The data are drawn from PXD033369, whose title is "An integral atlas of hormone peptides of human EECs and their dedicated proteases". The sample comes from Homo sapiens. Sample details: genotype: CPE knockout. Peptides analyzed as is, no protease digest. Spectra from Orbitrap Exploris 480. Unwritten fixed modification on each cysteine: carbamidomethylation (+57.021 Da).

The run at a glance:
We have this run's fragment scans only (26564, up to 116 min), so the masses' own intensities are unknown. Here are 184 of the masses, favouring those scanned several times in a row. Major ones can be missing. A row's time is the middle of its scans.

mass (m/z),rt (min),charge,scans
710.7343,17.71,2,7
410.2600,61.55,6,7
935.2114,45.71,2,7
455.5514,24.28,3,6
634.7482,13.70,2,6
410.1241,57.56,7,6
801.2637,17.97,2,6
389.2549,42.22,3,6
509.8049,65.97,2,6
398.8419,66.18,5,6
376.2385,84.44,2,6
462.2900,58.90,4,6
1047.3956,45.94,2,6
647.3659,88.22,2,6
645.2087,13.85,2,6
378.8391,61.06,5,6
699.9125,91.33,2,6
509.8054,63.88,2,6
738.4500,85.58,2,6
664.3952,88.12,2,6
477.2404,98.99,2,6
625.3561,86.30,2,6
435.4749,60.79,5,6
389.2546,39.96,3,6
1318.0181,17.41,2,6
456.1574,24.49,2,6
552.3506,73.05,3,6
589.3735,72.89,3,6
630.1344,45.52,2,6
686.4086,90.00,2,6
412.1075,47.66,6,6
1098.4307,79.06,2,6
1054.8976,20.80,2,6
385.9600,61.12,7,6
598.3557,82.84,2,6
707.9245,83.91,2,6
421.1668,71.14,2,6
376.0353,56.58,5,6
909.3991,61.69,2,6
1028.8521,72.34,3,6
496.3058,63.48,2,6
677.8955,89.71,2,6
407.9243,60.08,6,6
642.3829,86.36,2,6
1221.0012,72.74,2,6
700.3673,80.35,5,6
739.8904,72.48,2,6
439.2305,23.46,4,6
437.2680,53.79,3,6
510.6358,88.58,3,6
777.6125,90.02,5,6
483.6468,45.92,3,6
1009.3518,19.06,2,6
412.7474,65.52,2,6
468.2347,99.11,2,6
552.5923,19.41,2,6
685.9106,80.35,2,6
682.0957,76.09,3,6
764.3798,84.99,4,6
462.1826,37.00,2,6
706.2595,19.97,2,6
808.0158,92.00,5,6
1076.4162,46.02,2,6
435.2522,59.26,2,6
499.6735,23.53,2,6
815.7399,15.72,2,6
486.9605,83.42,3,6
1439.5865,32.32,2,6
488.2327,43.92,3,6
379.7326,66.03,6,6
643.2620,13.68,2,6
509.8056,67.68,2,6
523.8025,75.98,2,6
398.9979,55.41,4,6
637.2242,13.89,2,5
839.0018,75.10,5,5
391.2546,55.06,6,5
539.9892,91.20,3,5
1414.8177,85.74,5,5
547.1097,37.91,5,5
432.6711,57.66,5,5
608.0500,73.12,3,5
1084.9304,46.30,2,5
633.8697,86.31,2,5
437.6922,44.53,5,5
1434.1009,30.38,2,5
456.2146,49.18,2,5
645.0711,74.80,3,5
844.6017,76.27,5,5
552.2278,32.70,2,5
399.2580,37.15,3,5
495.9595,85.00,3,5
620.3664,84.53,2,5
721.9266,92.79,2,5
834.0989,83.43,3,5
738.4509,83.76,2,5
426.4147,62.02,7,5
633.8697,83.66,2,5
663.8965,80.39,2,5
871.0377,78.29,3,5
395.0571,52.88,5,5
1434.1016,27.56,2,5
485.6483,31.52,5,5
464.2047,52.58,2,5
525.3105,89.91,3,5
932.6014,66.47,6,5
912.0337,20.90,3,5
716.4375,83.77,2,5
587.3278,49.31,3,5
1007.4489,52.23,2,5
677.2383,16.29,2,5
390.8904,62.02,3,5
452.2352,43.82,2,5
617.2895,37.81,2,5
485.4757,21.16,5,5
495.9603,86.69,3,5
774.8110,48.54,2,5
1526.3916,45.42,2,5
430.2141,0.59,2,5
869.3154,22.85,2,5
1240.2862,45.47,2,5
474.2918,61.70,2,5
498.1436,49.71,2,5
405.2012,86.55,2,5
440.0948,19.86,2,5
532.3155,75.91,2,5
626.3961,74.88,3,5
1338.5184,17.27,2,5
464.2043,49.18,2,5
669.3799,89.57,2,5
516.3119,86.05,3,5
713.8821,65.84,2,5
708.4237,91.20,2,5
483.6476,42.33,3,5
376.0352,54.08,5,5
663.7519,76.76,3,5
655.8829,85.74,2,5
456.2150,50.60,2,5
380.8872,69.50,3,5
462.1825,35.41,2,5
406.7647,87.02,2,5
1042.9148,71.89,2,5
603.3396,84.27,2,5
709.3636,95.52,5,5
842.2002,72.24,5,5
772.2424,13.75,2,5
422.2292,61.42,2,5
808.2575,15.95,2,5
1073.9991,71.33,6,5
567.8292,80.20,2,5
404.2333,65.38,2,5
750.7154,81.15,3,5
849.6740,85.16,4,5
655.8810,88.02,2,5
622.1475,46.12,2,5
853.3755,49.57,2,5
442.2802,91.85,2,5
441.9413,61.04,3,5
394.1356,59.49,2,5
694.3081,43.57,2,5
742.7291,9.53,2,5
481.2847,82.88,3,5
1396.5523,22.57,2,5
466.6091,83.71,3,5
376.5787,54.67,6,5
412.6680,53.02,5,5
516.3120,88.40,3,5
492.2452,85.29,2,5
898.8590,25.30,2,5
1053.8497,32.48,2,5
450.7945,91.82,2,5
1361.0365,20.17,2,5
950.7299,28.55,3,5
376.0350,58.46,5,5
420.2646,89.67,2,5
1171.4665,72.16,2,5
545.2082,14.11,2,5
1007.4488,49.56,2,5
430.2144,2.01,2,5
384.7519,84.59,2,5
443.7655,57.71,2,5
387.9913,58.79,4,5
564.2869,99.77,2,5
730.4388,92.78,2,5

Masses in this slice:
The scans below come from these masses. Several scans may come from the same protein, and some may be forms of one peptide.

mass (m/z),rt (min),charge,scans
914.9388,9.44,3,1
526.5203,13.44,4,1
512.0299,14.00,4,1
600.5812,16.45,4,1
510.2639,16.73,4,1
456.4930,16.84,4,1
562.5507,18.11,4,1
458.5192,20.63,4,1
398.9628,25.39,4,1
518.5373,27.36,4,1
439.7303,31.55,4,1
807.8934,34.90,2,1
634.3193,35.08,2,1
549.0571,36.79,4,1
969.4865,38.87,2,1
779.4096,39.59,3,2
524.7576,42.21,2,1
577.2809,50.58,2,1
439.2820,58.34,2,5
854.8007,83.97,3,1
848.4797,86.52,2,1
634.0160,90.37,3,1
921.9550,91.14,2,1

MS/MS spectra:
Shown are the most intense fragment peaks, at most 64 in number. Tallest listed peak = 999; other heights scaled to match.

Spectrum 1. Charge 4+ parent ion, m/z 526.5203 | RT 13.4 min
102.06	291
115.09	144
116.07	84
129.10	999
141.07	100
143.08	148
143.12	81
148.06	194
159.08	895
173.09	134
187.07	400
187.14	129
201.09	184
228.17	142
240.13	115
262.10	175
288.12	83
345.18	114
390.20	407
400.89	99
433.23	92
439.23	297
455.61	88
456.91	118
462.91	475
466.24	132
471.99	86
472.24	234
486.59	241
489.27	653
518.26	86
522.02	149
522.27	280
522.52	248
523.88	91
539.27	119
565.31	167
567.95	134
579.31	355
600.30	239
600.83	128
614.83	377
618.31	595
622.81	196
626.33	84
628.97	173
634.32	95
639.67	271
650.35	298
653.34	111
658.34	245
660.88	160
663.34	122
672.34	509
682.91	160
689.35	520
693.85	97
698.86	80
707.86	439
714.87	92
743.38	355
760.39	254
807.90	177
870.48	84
Peak assignments: [(148.06, "y1"), (262.10, "y2"), (390.20, "y3"), (489.27, "y4"), (618.31, "y5"), (689.35, "y6"), (345.18, "y6++"), (760.39, "y7"), (639.67, "y18+++"), (187.07, "b2"), (288.12, "b3"), (622.81, "b12++"), (672.34, "b13++"), (707.86, "b14++"), (743.38, "b15++"), (807.90, "b16++"), (600.30, "y5-H2O"), (698.86, "b14-H2O++"), (159.08, "a2"), (522.02, "parent-H2O++++"), (522.27, "parent-NH3++++"), (115.09, "int. AA-CO"), (143.08, "int. AA"), (173.09, "int. AT"), (201.09, "int. EA"), (228.17, "int. VK"), (102.06, "imm(E)")]
Candidate sequences: {"DATEKGGEKKEAVAAEVKNE": 0.99}
From: High mobility group nucleosome-binding domain-containing protein 5 (HMGN5, P82970)

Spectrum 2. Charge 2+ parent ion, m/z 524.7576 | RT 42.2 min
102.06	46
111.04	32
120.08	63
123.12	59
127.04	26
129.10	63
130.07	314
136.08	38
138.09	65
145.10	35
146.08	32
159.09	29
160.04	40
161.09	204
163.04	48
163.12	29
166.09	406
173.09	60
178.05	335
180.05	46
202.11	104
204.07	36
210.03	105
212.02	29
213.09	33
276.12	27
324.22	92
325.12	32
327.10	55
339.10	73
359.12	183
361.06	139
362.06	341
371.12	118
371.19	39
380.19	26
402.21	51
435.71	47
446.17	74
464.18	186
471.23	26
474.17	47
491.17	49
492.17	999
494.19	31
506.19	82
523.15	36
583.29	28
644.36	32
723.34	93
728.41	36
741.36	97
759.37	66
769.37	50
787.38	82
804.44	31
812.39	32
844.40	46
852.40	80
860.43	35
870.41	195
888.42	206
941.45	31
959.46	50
Peak assignments: [(161.09, "y2"), (804.44, "y7"), (787.38, "b6"), (888.42, "b7"), (959.46, "b8"), (583.29, "b5-H2O"), (769.37, "b6-H2O"), (870.41, "b7-H2O"), (435.71, "b7-H2O++"), (941.45, "b8-H2O"), (471.23, "b8-H2O++"), (102.06, "a1"), (860.43, "a7"), (159.09, "imm(W)")]
Candidate sequences: {"EDLRSWTAA": 0.98}
From: HLA class I histocompatibility antigen, A alpha chain (HLA-A, P04439) (or a close relative)

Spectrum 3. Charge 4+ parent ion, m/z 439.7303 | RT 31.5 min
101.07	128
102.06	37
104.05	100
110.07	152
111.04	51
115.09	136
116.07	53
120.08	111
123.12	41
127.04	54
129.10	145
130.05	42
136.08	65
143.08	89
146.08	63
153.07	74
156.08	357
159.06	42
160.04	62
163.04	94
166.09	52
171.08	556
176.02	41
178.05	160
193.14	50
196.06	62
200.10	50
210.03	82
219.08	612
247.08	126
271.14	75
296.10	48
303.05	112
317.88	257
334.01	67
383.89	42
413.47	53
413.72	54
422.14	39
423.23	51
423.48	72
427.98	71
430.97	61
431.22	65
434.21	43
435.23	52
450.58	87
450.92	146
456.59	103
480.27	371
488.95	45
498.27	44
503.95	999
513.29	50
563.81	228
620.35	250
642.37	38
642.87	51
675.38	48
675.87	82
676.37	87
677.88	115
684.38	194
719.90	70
Peak assignments: [(156.08, "y1"), (513.29, "y8++"), (563.81, "y9++"), (620.35, "y10++"), (684.38, "y11++"), (456.59, "y11+++"), (719.90, "y12++"), (480.27, "y12+++"), (503.95, "y13+++"), (247.08, "b2"), (675.38, "y11-H2O++"), (675.87, "y11-NH3++"), (219.08, "a2"), (115.09, "int. AA-CO"), (143.08, "int. AA"), (200.10, "int. AQ"), (271.14, "int. AAQ"), (101.07, "imm(Q)"), (102.06, "imm(E)"), (104.05, "imm(M)"), (110.07, "imm(H)"), (676.37, "y11-NH3++ isotope")]
Candidate sequences: {"DMAAQITKRKWEAAH": 0.99}
From: HLA class I histocompatibility antigen, A alpha chain (HLA-A, P04439)

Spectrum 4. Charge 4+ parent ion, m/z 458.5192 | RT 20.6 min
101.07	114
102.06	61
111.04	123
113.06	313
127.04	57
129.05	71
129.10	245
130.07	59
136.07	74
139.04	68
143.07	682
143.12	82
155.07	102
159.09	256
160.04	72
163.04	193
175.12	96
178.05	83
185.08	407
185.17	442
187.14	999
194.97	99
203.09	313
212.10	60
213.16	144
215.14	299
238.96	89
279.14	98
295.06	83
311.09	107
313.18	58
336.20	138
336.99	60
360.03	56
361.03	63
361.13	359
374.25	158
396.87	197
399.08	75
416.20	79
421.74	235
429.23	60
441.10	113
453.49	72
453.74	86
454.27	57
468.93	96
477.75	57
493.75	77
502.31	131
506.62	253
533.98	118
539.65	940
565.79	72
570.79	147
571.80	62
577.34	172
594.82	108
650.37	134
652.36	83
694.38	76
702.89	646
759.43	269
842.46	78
Peak assignments: [(652.36, "y11++"), (702.89, "y12++"), (468.93, "y12+++"), (759.43, "y13++"), (506.62, "y13+++"), (539.65, "y14+++"), (577.34, "y15+++"), (215.14, "b2"), (694.38, "y12-NH3++"), (187.14, "a2"), (454.27, "parent-NH3++++"), (429.23, "int. VITD"), (101.07, "imm(Q)"), (102.06, "imm(E)")]
Candidate sequences: {"TLVITDKEKAEKLKQS": 0.90}
From: Large ribosomal subunit protein eL38 (RPL38, P63173)

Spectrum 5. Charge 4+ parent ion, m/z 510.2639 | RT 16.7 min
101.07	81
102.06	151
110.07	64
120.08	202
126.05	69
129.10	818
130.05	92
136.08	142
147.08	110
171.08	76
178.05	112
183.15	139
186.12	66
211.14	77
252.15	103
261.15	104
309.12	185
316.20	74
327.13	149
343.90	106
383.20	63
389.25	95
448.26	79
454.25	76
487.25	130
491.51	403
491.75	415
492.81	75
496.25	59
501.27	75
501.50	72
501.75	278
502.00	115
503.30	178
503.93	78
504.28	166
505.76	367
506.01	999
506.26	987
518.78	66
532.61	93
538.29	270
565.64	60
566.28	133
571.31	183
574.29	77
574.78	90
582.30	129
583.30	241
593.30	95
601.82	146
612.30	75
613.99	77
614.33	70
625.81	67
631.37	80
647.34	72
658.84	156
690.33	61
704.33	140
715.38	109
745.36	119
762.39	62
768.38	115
Peak assignments: [(261.15, "y3"), (389.25, "y4"), (503.30, "y5"), (252.15, "y5++"), (316.20, "y6++"), (454.25, "y8++"), (518.78, "y9++"), (583.30, "y10++"), (647.34, "y11++"), (538.29, "y13+++"), (571.31, "y14+++"), (613.99, "y15+++"), (327.13, "b3"), (582.30, "b5"), (745.36, "b6"), (501.75, "b8++"), (566.28, "b9++"), (704.33, "b11++"), (768.38, "b12++"), (593.30, "b14+++"), (612.30, "b15+++"), (186.12, "y2-H2O"), (574.29, "y10-H2O++"), (574.78, "y10-NH3++"), (309.12, "b3-H2O"), (171.08, "a2"), (505.76, "parent-H2O++++"), (506.01, "parent-NH3++++"), (101.07, "imm(Q)"), (102.06, "imm(E)"), (120.08, "imm(F)"), (136.08, "imm(Y)"), (506.26, "parent-NH3++++ isotope")]
Candidate sequences: {"[-17.0265]-QSQVRYKEEFEKNKGKG": 0.99}
From: LIM and SH3 domain protein 1 (LASP1, Q14847)

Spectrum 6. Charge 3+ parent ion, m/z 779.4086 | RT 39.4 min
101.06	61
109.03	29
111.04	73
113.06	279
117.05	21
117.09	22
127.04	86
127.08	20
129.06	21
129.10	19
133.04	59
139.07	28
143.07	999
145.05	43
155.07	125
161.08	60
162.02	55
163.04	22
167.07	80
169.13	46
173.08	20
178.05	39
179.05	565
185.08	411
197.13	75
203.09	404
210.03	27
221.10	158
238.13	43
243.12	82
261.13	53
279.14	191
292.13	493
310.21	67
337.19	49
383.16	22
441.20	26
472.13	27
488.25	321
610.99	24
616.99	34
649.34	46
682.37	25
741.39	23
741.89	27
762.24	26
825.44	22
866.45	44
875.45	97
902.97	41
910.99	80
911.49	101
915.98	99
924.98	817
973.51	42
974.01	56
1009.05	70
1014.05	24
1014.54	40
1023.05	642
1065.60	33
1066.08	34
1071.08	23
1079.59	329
Peak assignments: [(179.05, "y1"), (292.13, "y2"), (488.25, "y4"), (875.45, "b17++"), (924.98, "b18++"), (973.51, "b19++"), (1023.05, "b20++"), (1079.59, "b21++"), (741.89, "y15-H2O++"), (866.45, "b17-H2O++"), (915.98, "b18-H2O++"), (1014.05, "b20-H2O++"), (1071.08, "b21-NH3++"), (169.13, "int. VP-CO"), (197.13, "int. VP"), (310.21, "int. PVL"), (133.04, "imm(C(cam))"), (974.01, "b19++ isotope"), (1014.54, "b20-H2O++ isotope")]
Candidate sequences: {"[-17.0265]-QKQPEKNAGPTARTSATVPVLC": 0.60}
From: C-X-C motif chemokine 16 (CXCL16, Q9H2A7), if the peptide is right

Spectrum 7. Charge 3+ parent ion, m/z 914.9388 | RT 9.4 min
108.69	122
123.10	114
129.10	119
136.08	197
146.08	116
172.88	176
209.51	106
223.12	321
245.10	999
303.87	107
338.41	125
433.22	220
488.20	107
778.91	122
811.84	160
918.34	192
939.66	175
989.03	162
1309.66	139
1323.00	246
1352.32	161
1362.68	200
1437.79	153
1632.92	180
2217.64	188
Peak assignments: none made
Candidate sequences: none found

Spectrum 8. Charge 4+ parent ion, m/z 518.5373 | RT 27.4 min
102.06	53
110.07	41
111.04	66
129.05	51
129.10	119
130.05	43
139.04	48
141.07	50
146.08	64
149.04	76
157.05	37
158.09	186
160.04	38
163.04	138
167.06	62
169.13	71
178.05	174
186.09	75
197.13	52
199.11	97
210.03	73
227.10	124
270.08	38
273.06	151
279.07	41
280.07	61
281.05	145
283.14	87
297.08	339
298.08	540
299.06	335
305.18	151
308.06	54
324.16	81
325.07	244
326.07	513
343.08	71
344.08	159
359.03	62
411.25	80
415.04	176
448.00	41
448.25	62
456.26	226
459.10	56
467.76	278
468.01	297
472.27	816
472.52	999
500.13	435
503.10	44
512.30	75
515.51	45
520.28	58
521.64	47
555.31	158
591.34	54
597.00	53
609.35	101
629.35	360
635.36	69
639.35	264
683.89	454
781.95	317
Peak assignments: [(411.25, "y3"), (512.30, "y4"), (609.35, "y5"), (305.18, "y5++"), (635.36, "y12++"), (683.89, "y13++"), (456.26, "y13+++"), (781.95, "y15++"), (521.64, "y15+++"), (597.00, "y17+++"), (448.00, "y17++++"), (629.35, "y18+++"), (472.27, "y18++++"), (186.09, "b2"), (283.14, "b3"), (591.34, "y5-H2O"), (158.09, "a2"), (324.16, "int. PPE"), (520.28, "int. PPEPV"), (102.06, "imm(E)"), (110.07, "imm(H)"), (448.25, "y17++++ isotope"), (472.52, "y18++++ isotope")]
Candidate sequences: {"NAPPEPVPPPRAAPAPTHVR": 0.90}
From: Neurosecretory protein VGF (VGF, O15240)

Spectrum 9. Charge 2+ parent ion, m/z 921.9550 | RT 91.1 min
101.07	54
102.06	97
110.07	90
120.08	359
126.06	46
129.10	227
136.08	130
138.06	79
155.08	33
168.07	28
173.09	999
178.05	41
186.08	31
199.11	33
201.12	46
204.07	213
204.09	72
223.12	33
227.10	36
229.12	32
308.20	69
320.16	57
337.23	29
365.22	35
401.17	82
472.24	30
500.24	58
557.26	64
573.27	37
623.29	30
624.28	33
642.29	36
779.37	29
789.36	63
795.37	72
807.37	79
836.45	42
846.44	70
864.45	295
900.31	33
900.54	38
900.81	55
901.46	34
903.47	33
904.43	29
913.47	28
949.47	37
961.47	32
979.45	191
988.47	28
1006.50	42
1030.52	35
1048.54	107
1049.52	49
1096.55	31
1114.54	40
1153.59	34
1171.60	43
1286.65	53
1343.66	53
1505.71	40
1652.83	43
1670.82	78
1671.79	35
Peak assignments: [(173.09, "y2"), (320.16, "y3"), (795.37, "y8"), (979.45, "y10"), (1286.65, "y13"), (1343.66, "y14"), (229.12, "b2"), (401.17, "b4"), (500.24, "b5"), (557.26, "b6"), (864.45, "b9"), (1048.54, "b11"), (1670.82, "b17"), (846.44, "b9-H2O"), (1030.52, "b11-H2O"), (201.12, "a2"), (472.24, "a5"), (836.45, "a9"), (308.20, "int. PPI"), (365.22, "int. GPPI"), (573.27, "int. PSPGFS"), (120.08, "imm(F)")]
Candidate sequences: {"DLGDVGPPIPSPGFSSFPG": 0.90}
From: Olfactomedin-4 (OLFM4, Q6UX06)

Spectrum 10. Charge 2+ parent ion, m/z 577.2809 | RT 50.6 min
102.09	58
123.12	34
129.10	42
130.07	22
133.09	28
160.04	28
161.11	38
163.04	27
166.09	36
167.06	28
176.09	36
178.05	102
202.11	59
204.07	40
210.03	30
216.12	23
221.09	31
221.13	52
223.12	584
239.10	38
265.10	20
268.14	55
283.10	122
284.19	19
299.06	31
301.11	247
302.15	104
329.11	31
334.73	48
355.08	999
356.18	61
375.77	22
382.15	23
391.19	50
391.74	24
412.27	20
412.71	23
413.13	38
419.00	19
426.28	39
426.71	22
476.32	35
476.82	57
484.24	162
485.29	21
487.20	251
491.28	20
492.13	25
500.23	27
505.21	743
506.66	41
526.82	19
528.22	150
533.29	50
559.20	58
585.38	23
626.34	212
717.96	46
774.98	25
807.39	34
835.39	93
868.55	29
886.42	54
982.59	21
Peak assignments: [(302.15, "y2"), (626.34, "y5"), (886.42, "y7"), (268.14, "b2"), (528.22, "b4"), (391.19, "b6++"), (426.71, "b7++"), (382.15, "b3-NH3"), (835.39, "b7-NH3"), (500.23, "a4")]
Candidate sequences: {"[-17.0265]-QRMEPRAPW": 0.90}
From: HLA class I histocompatibility antigen, A alpha chain (HLA-A, P04439)

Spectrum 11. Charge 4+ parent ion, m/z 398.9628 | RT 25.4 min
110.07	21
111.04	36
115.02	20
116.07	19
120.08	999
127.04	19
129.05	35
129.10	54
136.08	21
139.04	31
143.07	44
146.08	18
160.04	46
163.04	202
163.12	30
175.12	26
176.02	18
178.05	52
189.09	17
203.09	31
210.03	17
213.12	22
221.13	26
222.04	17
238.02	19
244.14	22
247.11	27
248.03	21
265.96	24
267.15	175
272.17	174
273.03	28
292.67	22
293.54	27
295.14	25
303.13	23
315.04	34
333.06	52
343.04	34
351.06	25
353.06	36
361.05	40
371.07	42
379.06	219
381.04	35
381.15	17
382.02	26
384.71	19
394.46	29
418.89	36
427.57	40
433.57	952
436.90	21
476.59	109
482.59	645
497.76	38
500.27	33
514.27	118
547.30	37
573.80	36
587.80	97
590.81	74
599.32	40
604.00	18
Peak assignments: [(175.12, "y1"), (272.17, "y2"), (384.71, "y7++"), (599.32, "y11++"), (433.57, "y12+++"), (482.59, "y13+++"), (295.14, "b2"), (547.30, "y10-NH3++"), (590.81, "y11-NH3++"), (267.15, "a2"), (394.46, "parent-H2O++++"), (189.09, "int. TS"), (244.14, "int. SR"), (120.08, "imm(F)")]
Candidate sequences: {"FFTSVSRPGRGEPR": 0.90}
From: HLA class I histocompatibility antigen, A alpha chain (HLA-A, P04439)

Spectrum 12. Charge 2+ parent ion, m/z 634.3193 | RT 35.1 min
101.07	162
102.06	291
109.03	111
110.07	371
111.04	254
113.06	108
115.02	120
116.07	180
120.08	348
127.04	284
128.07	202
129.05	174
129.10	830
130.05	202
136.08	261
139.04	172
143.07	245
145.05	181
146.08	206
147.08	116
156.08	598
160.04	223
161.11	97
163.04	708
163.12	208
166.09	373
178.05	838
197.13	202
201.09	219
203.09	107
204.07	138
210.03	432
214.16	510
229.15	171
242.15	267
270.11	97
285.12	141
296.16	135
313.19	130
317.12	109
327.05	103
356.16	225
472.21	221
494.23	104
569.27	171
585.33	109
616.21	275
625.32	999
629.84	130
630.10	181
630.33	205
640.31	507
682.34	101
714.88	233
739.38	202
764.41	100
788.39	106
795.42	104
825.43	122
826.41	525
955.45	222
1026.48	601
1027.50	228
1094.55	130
Peak assignments: [(156.08, "y1"), (285.12, "y2"), (356.16, "y3"), (569.27, "y5"), (640.31, "y6"), (739.38, "y7"), (826.41, "y8"), (955.45, "y9"), (1026.48, "y10"), (242.15, "b2"), (313.19, "b3"), (296.16, "b3-NH3"), (682.34, "b7-NH3"), (1094.55, "b11-H2O"), (101.07, "a1"), (214.16, "a2"), (625.32, "parent-H2O++"), (102.06, "imm(E)"), (110.07, "imm(H)")]
Candidate sequences: {"QLAESVANVAEH": 0.99}
From: Epidermal growth factor receptor kinase substrate 8 (EPS8, Q12929)

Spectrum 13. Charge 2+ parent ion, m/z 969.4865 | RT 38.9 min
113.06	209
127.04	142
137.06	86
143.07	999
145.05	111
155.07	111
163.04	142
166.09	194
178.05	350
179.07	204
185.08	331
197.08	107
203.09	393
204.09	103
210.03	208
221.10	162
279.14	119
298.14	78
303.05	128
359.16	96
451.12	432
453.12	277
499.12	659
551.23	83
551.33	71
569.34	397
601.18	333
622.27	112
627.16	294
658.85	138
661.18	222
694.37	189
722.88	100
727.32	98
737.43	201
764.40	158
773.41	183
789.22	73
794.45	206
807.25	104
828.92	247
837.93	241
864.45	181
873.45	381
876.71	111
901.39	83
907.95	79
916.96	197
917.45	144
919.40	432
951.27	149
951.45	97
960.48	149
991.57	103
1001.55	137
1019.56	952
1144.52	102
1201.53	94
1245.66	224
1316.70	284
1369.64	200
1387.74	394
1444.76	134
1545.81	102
Peak assignments: [(551.23, "y6"), (622.27, "y7"), (919.40, "y10"), (1144.52, "y13"), (1201.53, "y14"), (569.34, "b5"), (737.43, "b7"), (794.45, "b8"), (1019.56, "b11"), (1245.66, "b13"), (1316.70, "b14"), (658.85, "b14++"), (1387.74, "b15"), (694.37, "b15++"), (1444.76, "b16"), (722.88, "b16++"), (1545.81, "b17"), (773.41, "b17++"), (837.93, "b18++"), (873.45, "b19++"), (916.96, "b20++"), (901.39, "y10-H2O"), (551.33, "b5-H2O"), (1001.55, "b11-H2O"), (764.40, "b17-H2O++"), (828.92, "b18-H2O++"), (864.45, "b19-H2O++"), (907.95, "b20-H2O++"), (991.57, "a11"), (960.48, "parent-H2O++"), (298.14, "int. APE"), (359.16, "int. AGTE")]
Candidate sequences: {"EGLLRPAGPGAPEAAGTEASS": 0.99}
From: Eukaryotic translation initiation factor 3 subunit B (EIF3B, P55884)

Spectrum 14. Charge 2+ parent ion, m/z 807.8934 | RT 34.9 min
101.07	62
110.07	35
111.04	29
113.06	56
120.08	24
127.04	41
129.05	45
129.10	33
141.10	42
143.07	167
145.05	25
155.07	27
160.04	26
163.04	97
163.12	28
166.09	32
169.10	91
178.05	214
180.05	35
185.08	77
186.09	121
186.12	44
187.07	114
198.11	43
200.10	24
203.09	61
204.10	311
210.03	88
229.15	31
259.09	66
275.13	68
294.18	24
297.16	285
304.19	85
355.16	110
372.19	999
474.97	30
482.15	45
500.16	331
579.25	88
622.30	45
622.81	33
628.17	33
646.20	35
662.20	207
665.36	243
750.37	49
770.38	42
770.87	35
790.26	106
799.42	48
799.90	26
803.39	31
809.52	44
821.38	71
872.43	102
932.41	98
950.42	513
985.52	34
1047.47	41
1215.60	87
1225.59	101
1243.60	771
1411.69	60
Peak assignments: [(204.10, "y2"), (275.13, "y3"), (372.19, "y4"), (665.36, "y7"), (259.09, "b2"), (821.38, "b8"), (950.42, "b9"), (1047.47, "b10"), (1243.60, "b12"), (622.30, "b12++"), (1411.69, "b14"), (770.38, "b15++"), (186.09, "y2-H2O"), (187.07, "y2-NH3"), (355.16, "y4-NH3"), (932.41, "b9-H2O"), (1225.59, "b12-H2O"), (1215.60, "a12"), (141.10, "int. PA-CO"), (169.10, "int. PA"), (200.10, "int. AQ"), (294.18, "int. PPV"), (297.16, "int. PAQ"), (579.25, "int. PGSHAE"), (101.07, "imm(Q)"), (110.07, "imm(H)")]
Candidate sequences: {"EELPGSHAEPPVPAQG": 0.99}
From: Eukaryotic translation initiation factor 3 subunit B (EIF3B, P55884)

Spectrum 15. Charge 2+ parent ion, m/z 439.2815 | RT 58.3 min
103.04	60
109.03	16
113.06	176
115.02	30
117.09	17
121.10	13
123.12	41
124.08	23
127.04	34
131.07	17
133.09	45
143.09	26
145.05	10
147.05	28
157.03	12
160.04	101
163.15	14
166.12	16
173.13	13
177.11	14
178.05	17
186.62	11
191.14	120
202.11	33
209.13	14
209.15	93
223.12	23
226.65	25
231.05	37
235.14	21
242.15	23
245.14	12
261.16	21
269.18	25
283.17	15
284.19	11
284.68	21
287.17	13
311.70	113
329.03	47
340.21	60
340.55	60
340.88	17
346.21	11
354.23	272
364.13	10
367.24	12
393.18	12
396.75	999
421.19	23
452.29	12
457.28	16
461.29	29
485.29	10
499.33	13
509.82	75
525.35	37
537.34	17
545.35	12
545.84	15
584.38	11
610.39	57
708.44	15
Peak assignments: none made
Candidate sequences: no confident match

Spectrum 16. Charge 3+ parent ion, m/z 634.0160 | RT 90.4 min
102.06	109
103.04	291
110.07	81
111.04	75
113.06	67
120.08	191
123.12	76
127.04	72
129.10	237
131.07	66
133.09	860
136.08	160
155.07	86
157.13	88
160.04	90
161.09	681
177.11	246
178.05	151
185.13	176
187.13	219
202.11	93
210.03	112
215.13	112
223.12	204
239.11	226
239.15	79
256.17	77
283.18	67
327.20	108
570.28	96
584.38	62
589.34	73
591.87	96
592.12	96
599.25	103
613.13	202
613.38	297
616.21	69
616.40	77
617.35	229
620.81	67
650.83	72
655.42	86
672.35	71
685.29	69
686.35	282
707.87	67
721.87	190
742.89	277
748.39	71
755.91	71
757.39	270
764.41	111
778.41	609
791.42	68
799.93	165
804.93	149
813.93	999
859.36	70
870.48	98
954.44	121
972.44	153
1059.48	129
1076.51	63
Peak assignments: [(161.09, "y2"), (239.11, "b2"), (570.28, "b5"), (859.36, "b8"), (972.44, "b9"), (1059.48, "b10"), (650.83, "b12++"), (686.35, "b13++"), (742.89, "b14++"), (778.41, "b15++"), (813.93, "b16++"), (870.48, "b17++"), (256.17, "y3-H2O"), (327.20, "y4-H2O"), (954.44, "b9-H2O"), (804.93, "b16-H2O++"), (110.07, "imm(H)")]
Candidate sequences: {"THSMIDSSLSKIALAAIAA": 0.99}
From: Amphiregulin (AREG, P15514)

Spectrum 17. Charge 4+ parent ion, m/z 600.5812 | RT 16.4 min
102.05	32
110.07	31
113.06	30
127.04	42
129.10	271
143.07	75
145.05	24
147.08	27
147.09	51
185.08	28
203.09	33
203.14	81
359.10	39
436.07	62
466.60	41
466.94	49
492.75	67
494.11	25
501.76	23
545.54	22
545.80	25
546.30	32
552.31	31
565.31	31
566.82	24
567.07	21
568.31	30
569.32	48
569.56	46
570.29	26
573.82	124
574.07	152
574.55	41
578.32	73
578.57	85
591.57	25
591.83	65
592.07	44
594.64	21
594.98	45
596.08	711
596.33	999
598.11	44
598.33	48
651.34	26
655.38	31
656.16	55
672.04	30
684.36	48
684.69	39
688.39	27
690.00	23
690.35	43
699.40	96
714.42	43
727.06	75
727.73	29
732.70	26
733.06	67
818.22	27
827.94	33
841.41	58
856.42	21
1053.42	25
Peak assignments: [(203.14, "y2"), (688.39, "y6"), (699.40, "y13++"), (466.60, "y13+++"), (552.31, "y15+++"), (714.42, "y19+++"), (501.76, "b8++"), (733.06, "b19+++"), (598.33, "b5-H2O"), (492.75, "b8-H2O++"), (102.05, "a1"), (596.08, "parent-H2O++++"), (596.33, "parent-NH3++++"), (466.94, "y13+++ isotope")]
Candidate sequences: {"EEKTKEEKPEAKGVKEEVKLA": 0.90}
From: Histone deacetylase 1 (HDAC1, Q13547)

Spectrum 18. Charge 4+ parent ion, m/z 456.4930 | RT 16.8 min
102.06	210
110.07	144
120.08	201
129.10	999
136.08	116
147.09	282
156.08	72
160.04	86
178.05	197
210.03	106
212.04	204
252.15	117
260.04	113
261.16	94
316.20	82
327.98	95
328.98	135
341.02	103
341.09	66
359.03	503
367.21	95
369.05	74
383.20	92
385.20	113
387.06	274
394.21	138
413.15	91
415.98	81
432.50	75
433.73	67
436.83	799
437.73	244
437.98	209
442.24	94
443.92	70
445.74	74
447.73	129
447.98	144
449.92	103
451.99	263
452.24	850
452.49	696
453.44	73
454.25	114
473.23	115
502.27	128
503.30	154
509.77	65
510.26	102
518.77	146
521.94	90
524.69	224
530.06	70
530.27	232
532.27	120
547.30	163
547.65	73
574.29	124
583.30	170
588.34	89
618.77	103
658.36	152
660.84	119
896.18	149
Against scan 5, the neutral mass is about 215.08 Da lighter. Recurring here: that scan's y3, y5, y5++, y6++, y8++, y9++ and y10++. Shifted by that mass, divided by the ion's charge: scan 5's b5 to 367.21 (b3 here), b6 to 530.27 (b4 here), b8++ to 394.21 (b6++ here), b12++ to 660.84 (b10++ here).
Peak assignments: [(261.16, "y3"), (503.30, "y5"), (252.15, "y5++"), (316.20, "y6++"), (454.25, "y8++"), (518.77, "y9++"), (583.30, "y10++"), (367.21, "b3"), (530.27, "b4"), (658.36, "b5"), (394.21, "b6++"), (532.27, "b8++"), (660.84, "b10++"), (445.74, "y8-NH3++"), (509.77, "y9-H2O++"), (510.26, "y9-NH3++"), (574.29, "y10-H2O++"), (385.20, "b6-H2O++"), (451.99, "parent-H2O++++"), (452.24, "parent-NH3++++"), (102.06, "imm(E)"), (120.08, "imm(F)"), (136.08, "imm(Y)"), (452.49, "parent-NH3++++ isotope")]
Candidate sequences: {"[-17.0265]-QVRYKEEFEKNKGKG": 0.99}
From: LIM and SH3 domain protein 1 (LASP1, Q14847)

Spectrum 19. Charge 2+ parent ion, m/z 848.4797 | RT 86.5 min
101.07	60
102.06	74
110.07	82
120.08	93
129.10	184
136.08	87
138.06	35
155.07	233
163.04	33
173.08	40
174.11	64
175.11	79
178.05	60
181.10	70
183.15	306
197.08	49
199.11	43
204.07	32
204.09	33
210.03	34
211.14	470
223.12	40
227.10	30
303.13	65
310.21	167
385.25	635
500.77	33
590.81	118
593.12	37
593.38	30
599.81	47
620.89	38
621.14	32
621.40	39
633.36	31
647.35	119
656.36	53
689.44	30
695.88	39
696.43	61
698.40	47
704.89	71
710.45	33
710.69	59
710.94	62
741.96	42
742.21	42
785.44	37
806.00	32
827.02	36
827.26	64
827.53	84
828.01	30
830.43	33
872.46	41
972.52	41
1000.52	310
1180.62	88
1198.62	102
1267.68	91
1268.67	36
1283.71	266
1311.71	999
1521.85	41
Peak assignments: [(175.11, "y2"), (385.25, "y4"), (696.43, "y7"), (698.40, "b5"), (785.44, "b6"), (872.46, "b7"), (1000.52, "b8"), (500.77, "b8++"), (1198.62, "b10"), (599.81, "b10++"), (1311.71, "b11"), (656.36, "b11++"), (704.89, "b12++"), (1521.85, "b13"), (1180.62, "b10-H2O"), (590.81, "b10-H2O++"), (647.35, "b11-H2O++"), (695.88, "b12-H2O++"), (1283.71, "a11"), (181.10, "int. PT-H2O"), (183.15, "int. IP-CO"), (199.11, "int. PT"), (211.14, "int. IP"), (310.21, "int. PIV"), (621.40, "int. PTIPIV"), (101.07, "imm(Q)"), (102.06, "imm(E)")]
Candidate sequences: {"LRWELSSQPTIPIVG": 0.99}
From: HLA class I histocompatibility antigen, A alpha chain (HLA-A, P04439)

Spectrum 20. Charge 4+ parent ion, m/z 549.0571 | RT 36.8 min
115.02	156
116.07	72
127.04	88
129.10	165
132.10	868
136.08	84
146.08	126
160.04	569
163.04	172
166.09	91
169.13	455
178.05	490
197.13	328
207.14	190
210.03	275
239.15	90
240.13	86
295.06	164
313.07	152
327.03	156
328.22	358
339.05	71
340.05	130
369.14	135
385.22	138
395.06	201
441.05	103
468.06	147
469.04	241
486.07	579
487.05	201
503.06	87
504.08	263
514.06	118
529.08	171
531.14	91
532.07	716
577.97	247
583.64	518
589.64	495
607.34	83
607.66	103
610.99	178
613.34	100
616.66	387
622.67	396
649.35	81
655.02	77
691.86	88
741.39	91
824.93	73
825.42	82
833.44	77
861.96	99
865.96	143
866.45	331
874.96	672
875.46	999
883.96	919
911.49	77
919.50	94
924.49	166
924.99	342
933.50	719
Peak assignments: [(132.10, "y1"), (328.22, "y3"), (385.22, "b3"), (924.49, "b8"), (833.44, "b16++"), (883.96, "b17++"), (589.64, "b17+++"), (933.50, "b18++"), (622.67, "b18+++"), (655.02, "b19+++"), (239.15, "b2-H2O"), (240.13, "b2-NH3"), (824.93, "b16-NH3++"), (874.96, "b17-H2O++"), (875.46, "b17-NH3++"), (924.99, "b18-NH3++"), (169.13, "int. VP-CO"), (197.13, "int. VP")]
Candidate sequences: {"QKQPEKNAGPTARTSATVPVL": 0.90}
From: C-X-C motif chemokine 16 (CXCL16, Q9H2A7)

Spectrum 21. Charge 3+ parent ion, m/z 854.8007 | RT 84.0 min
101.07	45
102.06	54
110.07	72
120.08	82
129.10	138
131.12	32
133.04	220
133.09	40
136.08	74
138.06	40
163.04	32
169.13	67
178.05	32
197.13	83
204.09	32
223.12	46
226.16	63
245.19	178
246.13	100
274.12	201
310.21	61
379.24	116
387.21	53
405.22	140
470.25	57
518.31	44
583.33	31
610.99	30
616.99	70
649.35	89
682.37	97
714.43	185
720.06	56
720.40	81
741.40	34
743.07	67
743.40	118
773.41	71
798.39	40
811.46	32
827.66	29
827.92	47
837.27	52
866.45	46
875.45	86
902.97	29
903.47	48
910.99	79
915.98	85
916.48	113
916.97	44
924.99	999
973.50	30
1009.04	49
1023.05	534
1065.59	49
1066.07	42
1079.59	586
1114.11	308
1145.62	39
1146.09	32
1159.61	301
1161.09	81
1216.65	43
Peak assignments: [(245.19, "y2"), (405.22, "y3"), (518.31, "y4"), (714.43, "y6"), (875.45, "b17++"), (924.99, "b18++"), (973.50, "b19++"), (1023.05, "b20++"), (1079.59, "b21++"), (1159.61, "b22++"), (387.21, "y3-H2O"), (866.45, "b17-H2O++"), (915.98, "b18-H2O++"), (916.48, "b18-NH3++"), (169.13, "int. VP-CO"), (197.13, "int. VP"), (246.13, "int. LC-CO"), (274.12, "int. LC"), (310.21, "int. PVL"), (470.25, "int. PVLC"), (583.33, "int. PVLCL"), (101.07, "imm(Q)"), (102.06, "imm(E)"), (133.04, "imm(C(cam))")]
Candidate sequences: {"[-17.0265]-QKQPEKNAGPTARTSATVPVLCLL": 0.90}
From: C-X-C motif chemokine 16 (CXCL16, Q9H2A7)

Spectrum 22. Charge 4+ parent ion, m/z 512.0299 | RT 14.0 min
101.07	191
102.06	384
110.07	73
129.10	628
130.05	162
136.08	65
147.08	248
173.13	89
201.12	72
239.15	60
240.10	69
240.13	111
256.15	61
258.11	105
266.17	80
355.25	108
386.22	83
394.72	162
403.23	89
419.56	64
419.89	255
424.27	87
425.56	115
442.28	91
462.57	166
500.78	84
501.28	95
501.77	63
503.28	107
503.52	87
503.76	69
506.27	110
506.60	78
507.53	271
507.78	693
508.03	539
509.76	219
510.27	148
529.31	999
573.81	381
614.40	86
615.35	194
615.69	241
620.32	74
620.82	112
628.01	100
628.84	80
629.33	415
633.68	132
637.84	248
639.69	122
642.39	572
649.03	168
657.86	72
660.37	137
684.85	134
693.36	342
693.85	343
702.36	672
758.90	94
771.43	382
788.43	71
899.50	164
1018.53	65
Peak assignments: [(147.08, "y1"), (403.23, "y3"), (266.17, "y4++"), (660.37, "y5"), (788.43, "y7"), (394.72, "y7++"), (509.76, "y9++"), (573.81, "y10++"), (637.84, "y11++"), (425.56, "y11+++"), (702.36, "y12++"), (758.90, "y13++"), (506.27, "y13+++"), (355.25, "b3"), (442.28, "b4"), (529.31, "b5"), (642.39, "b6"), (771.43, "b7"), (899.50, "b8"), (657.86, "b12++"), (633.68, "b17+++"), (130.05, "y1-NH3"), (258.11, "y2-NH3"), (628.84, "y11-H2O++"), (629.33, "y11-NH3++"), (693.36, "y12-H2O++"), (693.85, "y12-NH3++"), (239.15, "b2-NH3"), (424.27, "b4-H2O"), (256.15, "b5-H2O++"), (614.40, "a6"), (507.53, "parent-H2O++++"), (507.78, "parent-NH3++++"), (173.13, "int. SI-CO"), (201.12, "int. SI"), (101.07, "imm(Q)"), (102.06, "imm(E)"), (508.03, "parent-NH3++++ isotope")]
Candidate sequences: {"RVVSSIEQKTEGAEKKQQ": 0.99}
From: 14-3-3 protein zeta/delta (YWHAZ, P63104)

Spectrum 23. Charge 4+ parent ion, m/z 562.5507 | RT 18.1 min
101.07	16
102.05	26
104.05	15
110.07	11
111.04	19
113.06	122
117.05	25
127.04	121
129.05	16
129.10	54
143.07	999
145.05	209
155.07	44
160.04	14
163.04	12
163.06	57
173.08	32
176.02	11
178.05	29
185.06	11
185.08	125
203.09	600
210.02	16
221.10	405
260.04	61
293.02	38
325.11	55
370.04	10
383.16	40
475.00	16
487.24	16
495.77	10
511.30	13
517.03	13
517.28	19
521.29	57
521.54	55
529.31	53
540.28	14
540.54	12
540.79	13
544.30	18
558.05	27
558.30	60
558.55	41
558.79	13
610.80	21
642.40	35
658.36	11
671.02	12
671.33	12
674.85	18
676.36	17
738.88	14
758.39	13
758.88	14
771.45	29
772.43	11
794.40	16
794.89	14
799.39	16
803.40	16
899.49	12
Relative to scan 22, this peptide measures about 202.08 Da heavier. Shared peaks include that scan's b5, b6, b7 and b8. Moved by the same mass, divided by the ion's charge: scan 22's y9++ to 610.80 (y11++ here), y10++ to 674.85 (y12++ here), y11++ to 738.88 (y13++ here), y12++ to 803.40 (y14++ here).
Peak assignments: [(610.80, "y11++"), (674.85, "y12++"), (738.88, "y13++"), (803.40, "y14++"), (529.31, "b5"), (642.40, "b6"), (771.45, "b7"), (899.49, "b8"), (676.36, "b18+++"), (487.24, "y9-NH3++"), (794.40, "y14-H2O++"), (794.89, "y14-NH3++"), (511.30, "b5-H2O"), (558.05, "parent-H2O++++"), (558.30, "parent-NH3++++"), (101.07, "imm(Q)"), (102.05, "imm(E)"), (104.05, "imm(M)"), (558.55, "parent-NH3++++ isotope"), (558.79, "parent-NH3++++ 2nd isotope")]
Candidate sequences: {"RVVSSIEQKTEGAEKKQQMA": 0.90}
From: 14-3-3 protein zeta/delta (YWHAZ, P63104)

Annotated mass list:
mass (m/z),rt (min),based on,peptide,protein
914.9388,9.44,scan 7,unknown,-
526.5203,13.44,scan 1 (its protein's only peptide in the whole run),DATEKGGEKKEAVAAEVKNE,HMGN5 (rests on one peptide)
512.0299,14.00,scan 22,RVVSSIEQKTEGAEKKQQ,YWHAZ
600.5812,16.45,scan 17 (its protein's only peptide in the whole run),EEKTKEEKPEAKGVKEEVKLA,HDAC1 (rests on one peptide)
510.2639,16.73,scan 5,[-17.0265]-QSQVRYKEEFEKNKGKG,LASP1
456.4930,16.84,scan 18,[-17.0265]-QVRYKEEFEKNKGKG,LASP1
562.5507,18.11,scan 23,RVVSSIEQKTEGAEKKQQMA,YWHAZ
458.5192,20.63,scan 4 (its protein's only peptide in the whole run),TLVITDKEKAEKLKQS,RPL38 (rests on one peptide)
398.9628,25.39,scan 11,FFTSVSRPGRGEPR,HLA-A
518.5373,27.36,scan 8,NAPPEPVPPPRAAPAPTHVR,VGF
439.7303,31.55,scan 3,DMAAQITKRKWEAAH,HLA-A
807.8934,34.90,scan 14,EELPGSHAEPPVPAQG,EIF3B
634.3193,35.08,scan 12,QLAESVANVAEH,EPS8
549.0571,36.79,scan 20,QKQPEKNAGPTARTSATVPVL,CXCL16
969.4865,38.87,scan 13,EGLLRPAGPGAPEAAGTEASS,EIF3B
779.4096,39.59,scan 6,[-17.0265]-QKQPEKNAGPTARTSATVPVLC (uncertain),"CXCL16, if the peptide is right"
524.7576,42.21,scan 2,EDLRSWTAA,HLA-A (or a close relative)
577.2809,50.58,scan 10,[-17.0265]-QRMEPRAPW,HLA-A
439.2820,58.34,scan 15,unknown,-
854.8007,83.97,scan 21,[-17.0265]-QKQPEKNAGPTARTSATVPVLCLL,CXCL16
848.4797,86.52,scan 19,LRWELSSQPTIPIVG,HLA-A
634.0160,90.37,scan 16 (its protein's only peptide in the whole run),THSMIDSSLSKIALAAIAA,AREG (rests on one peptide)
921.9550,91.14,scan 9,DLGDVGPPIPSPGFSSFPG,OLFM4

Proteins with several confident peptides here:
- Scans 2, 3, 10, 11 and 19: 5 peptides of HLA class I histocompatibility antigen, A alpha chain (HLA-A, P04439). These scans cover residues 32-45, 67-75, 152-175 and 296-310 of its 365 residues. 1 of the peptides could also come from a close relative.
- Scans 5 and 18: 2 peptides of LIM and SH3 domain protein 1 (LASP1, Q14847). These scans cover residues 81-97 of its 261 residues.
- Scans 13 and 14: 2 peptides of Eukaryotic translation initiation factor 3 subunit B (EIF3B, P55884). These scans cover residues 32-52 and 90-105 of its 814 residues.
- Scans 20 and 21: 2 peptides of C-X-C motif chemokine 16 (CXCL16, Q9H2A7). These scans cover residues 189-212 of its 254 residues. Scan 6 may belong here too.
- Scans 22 and 23: 2 peptides of 14-3-3 protein zeta/delta (YWHAZ, P63104). These scans cover residues 60-79 of its 245 residues.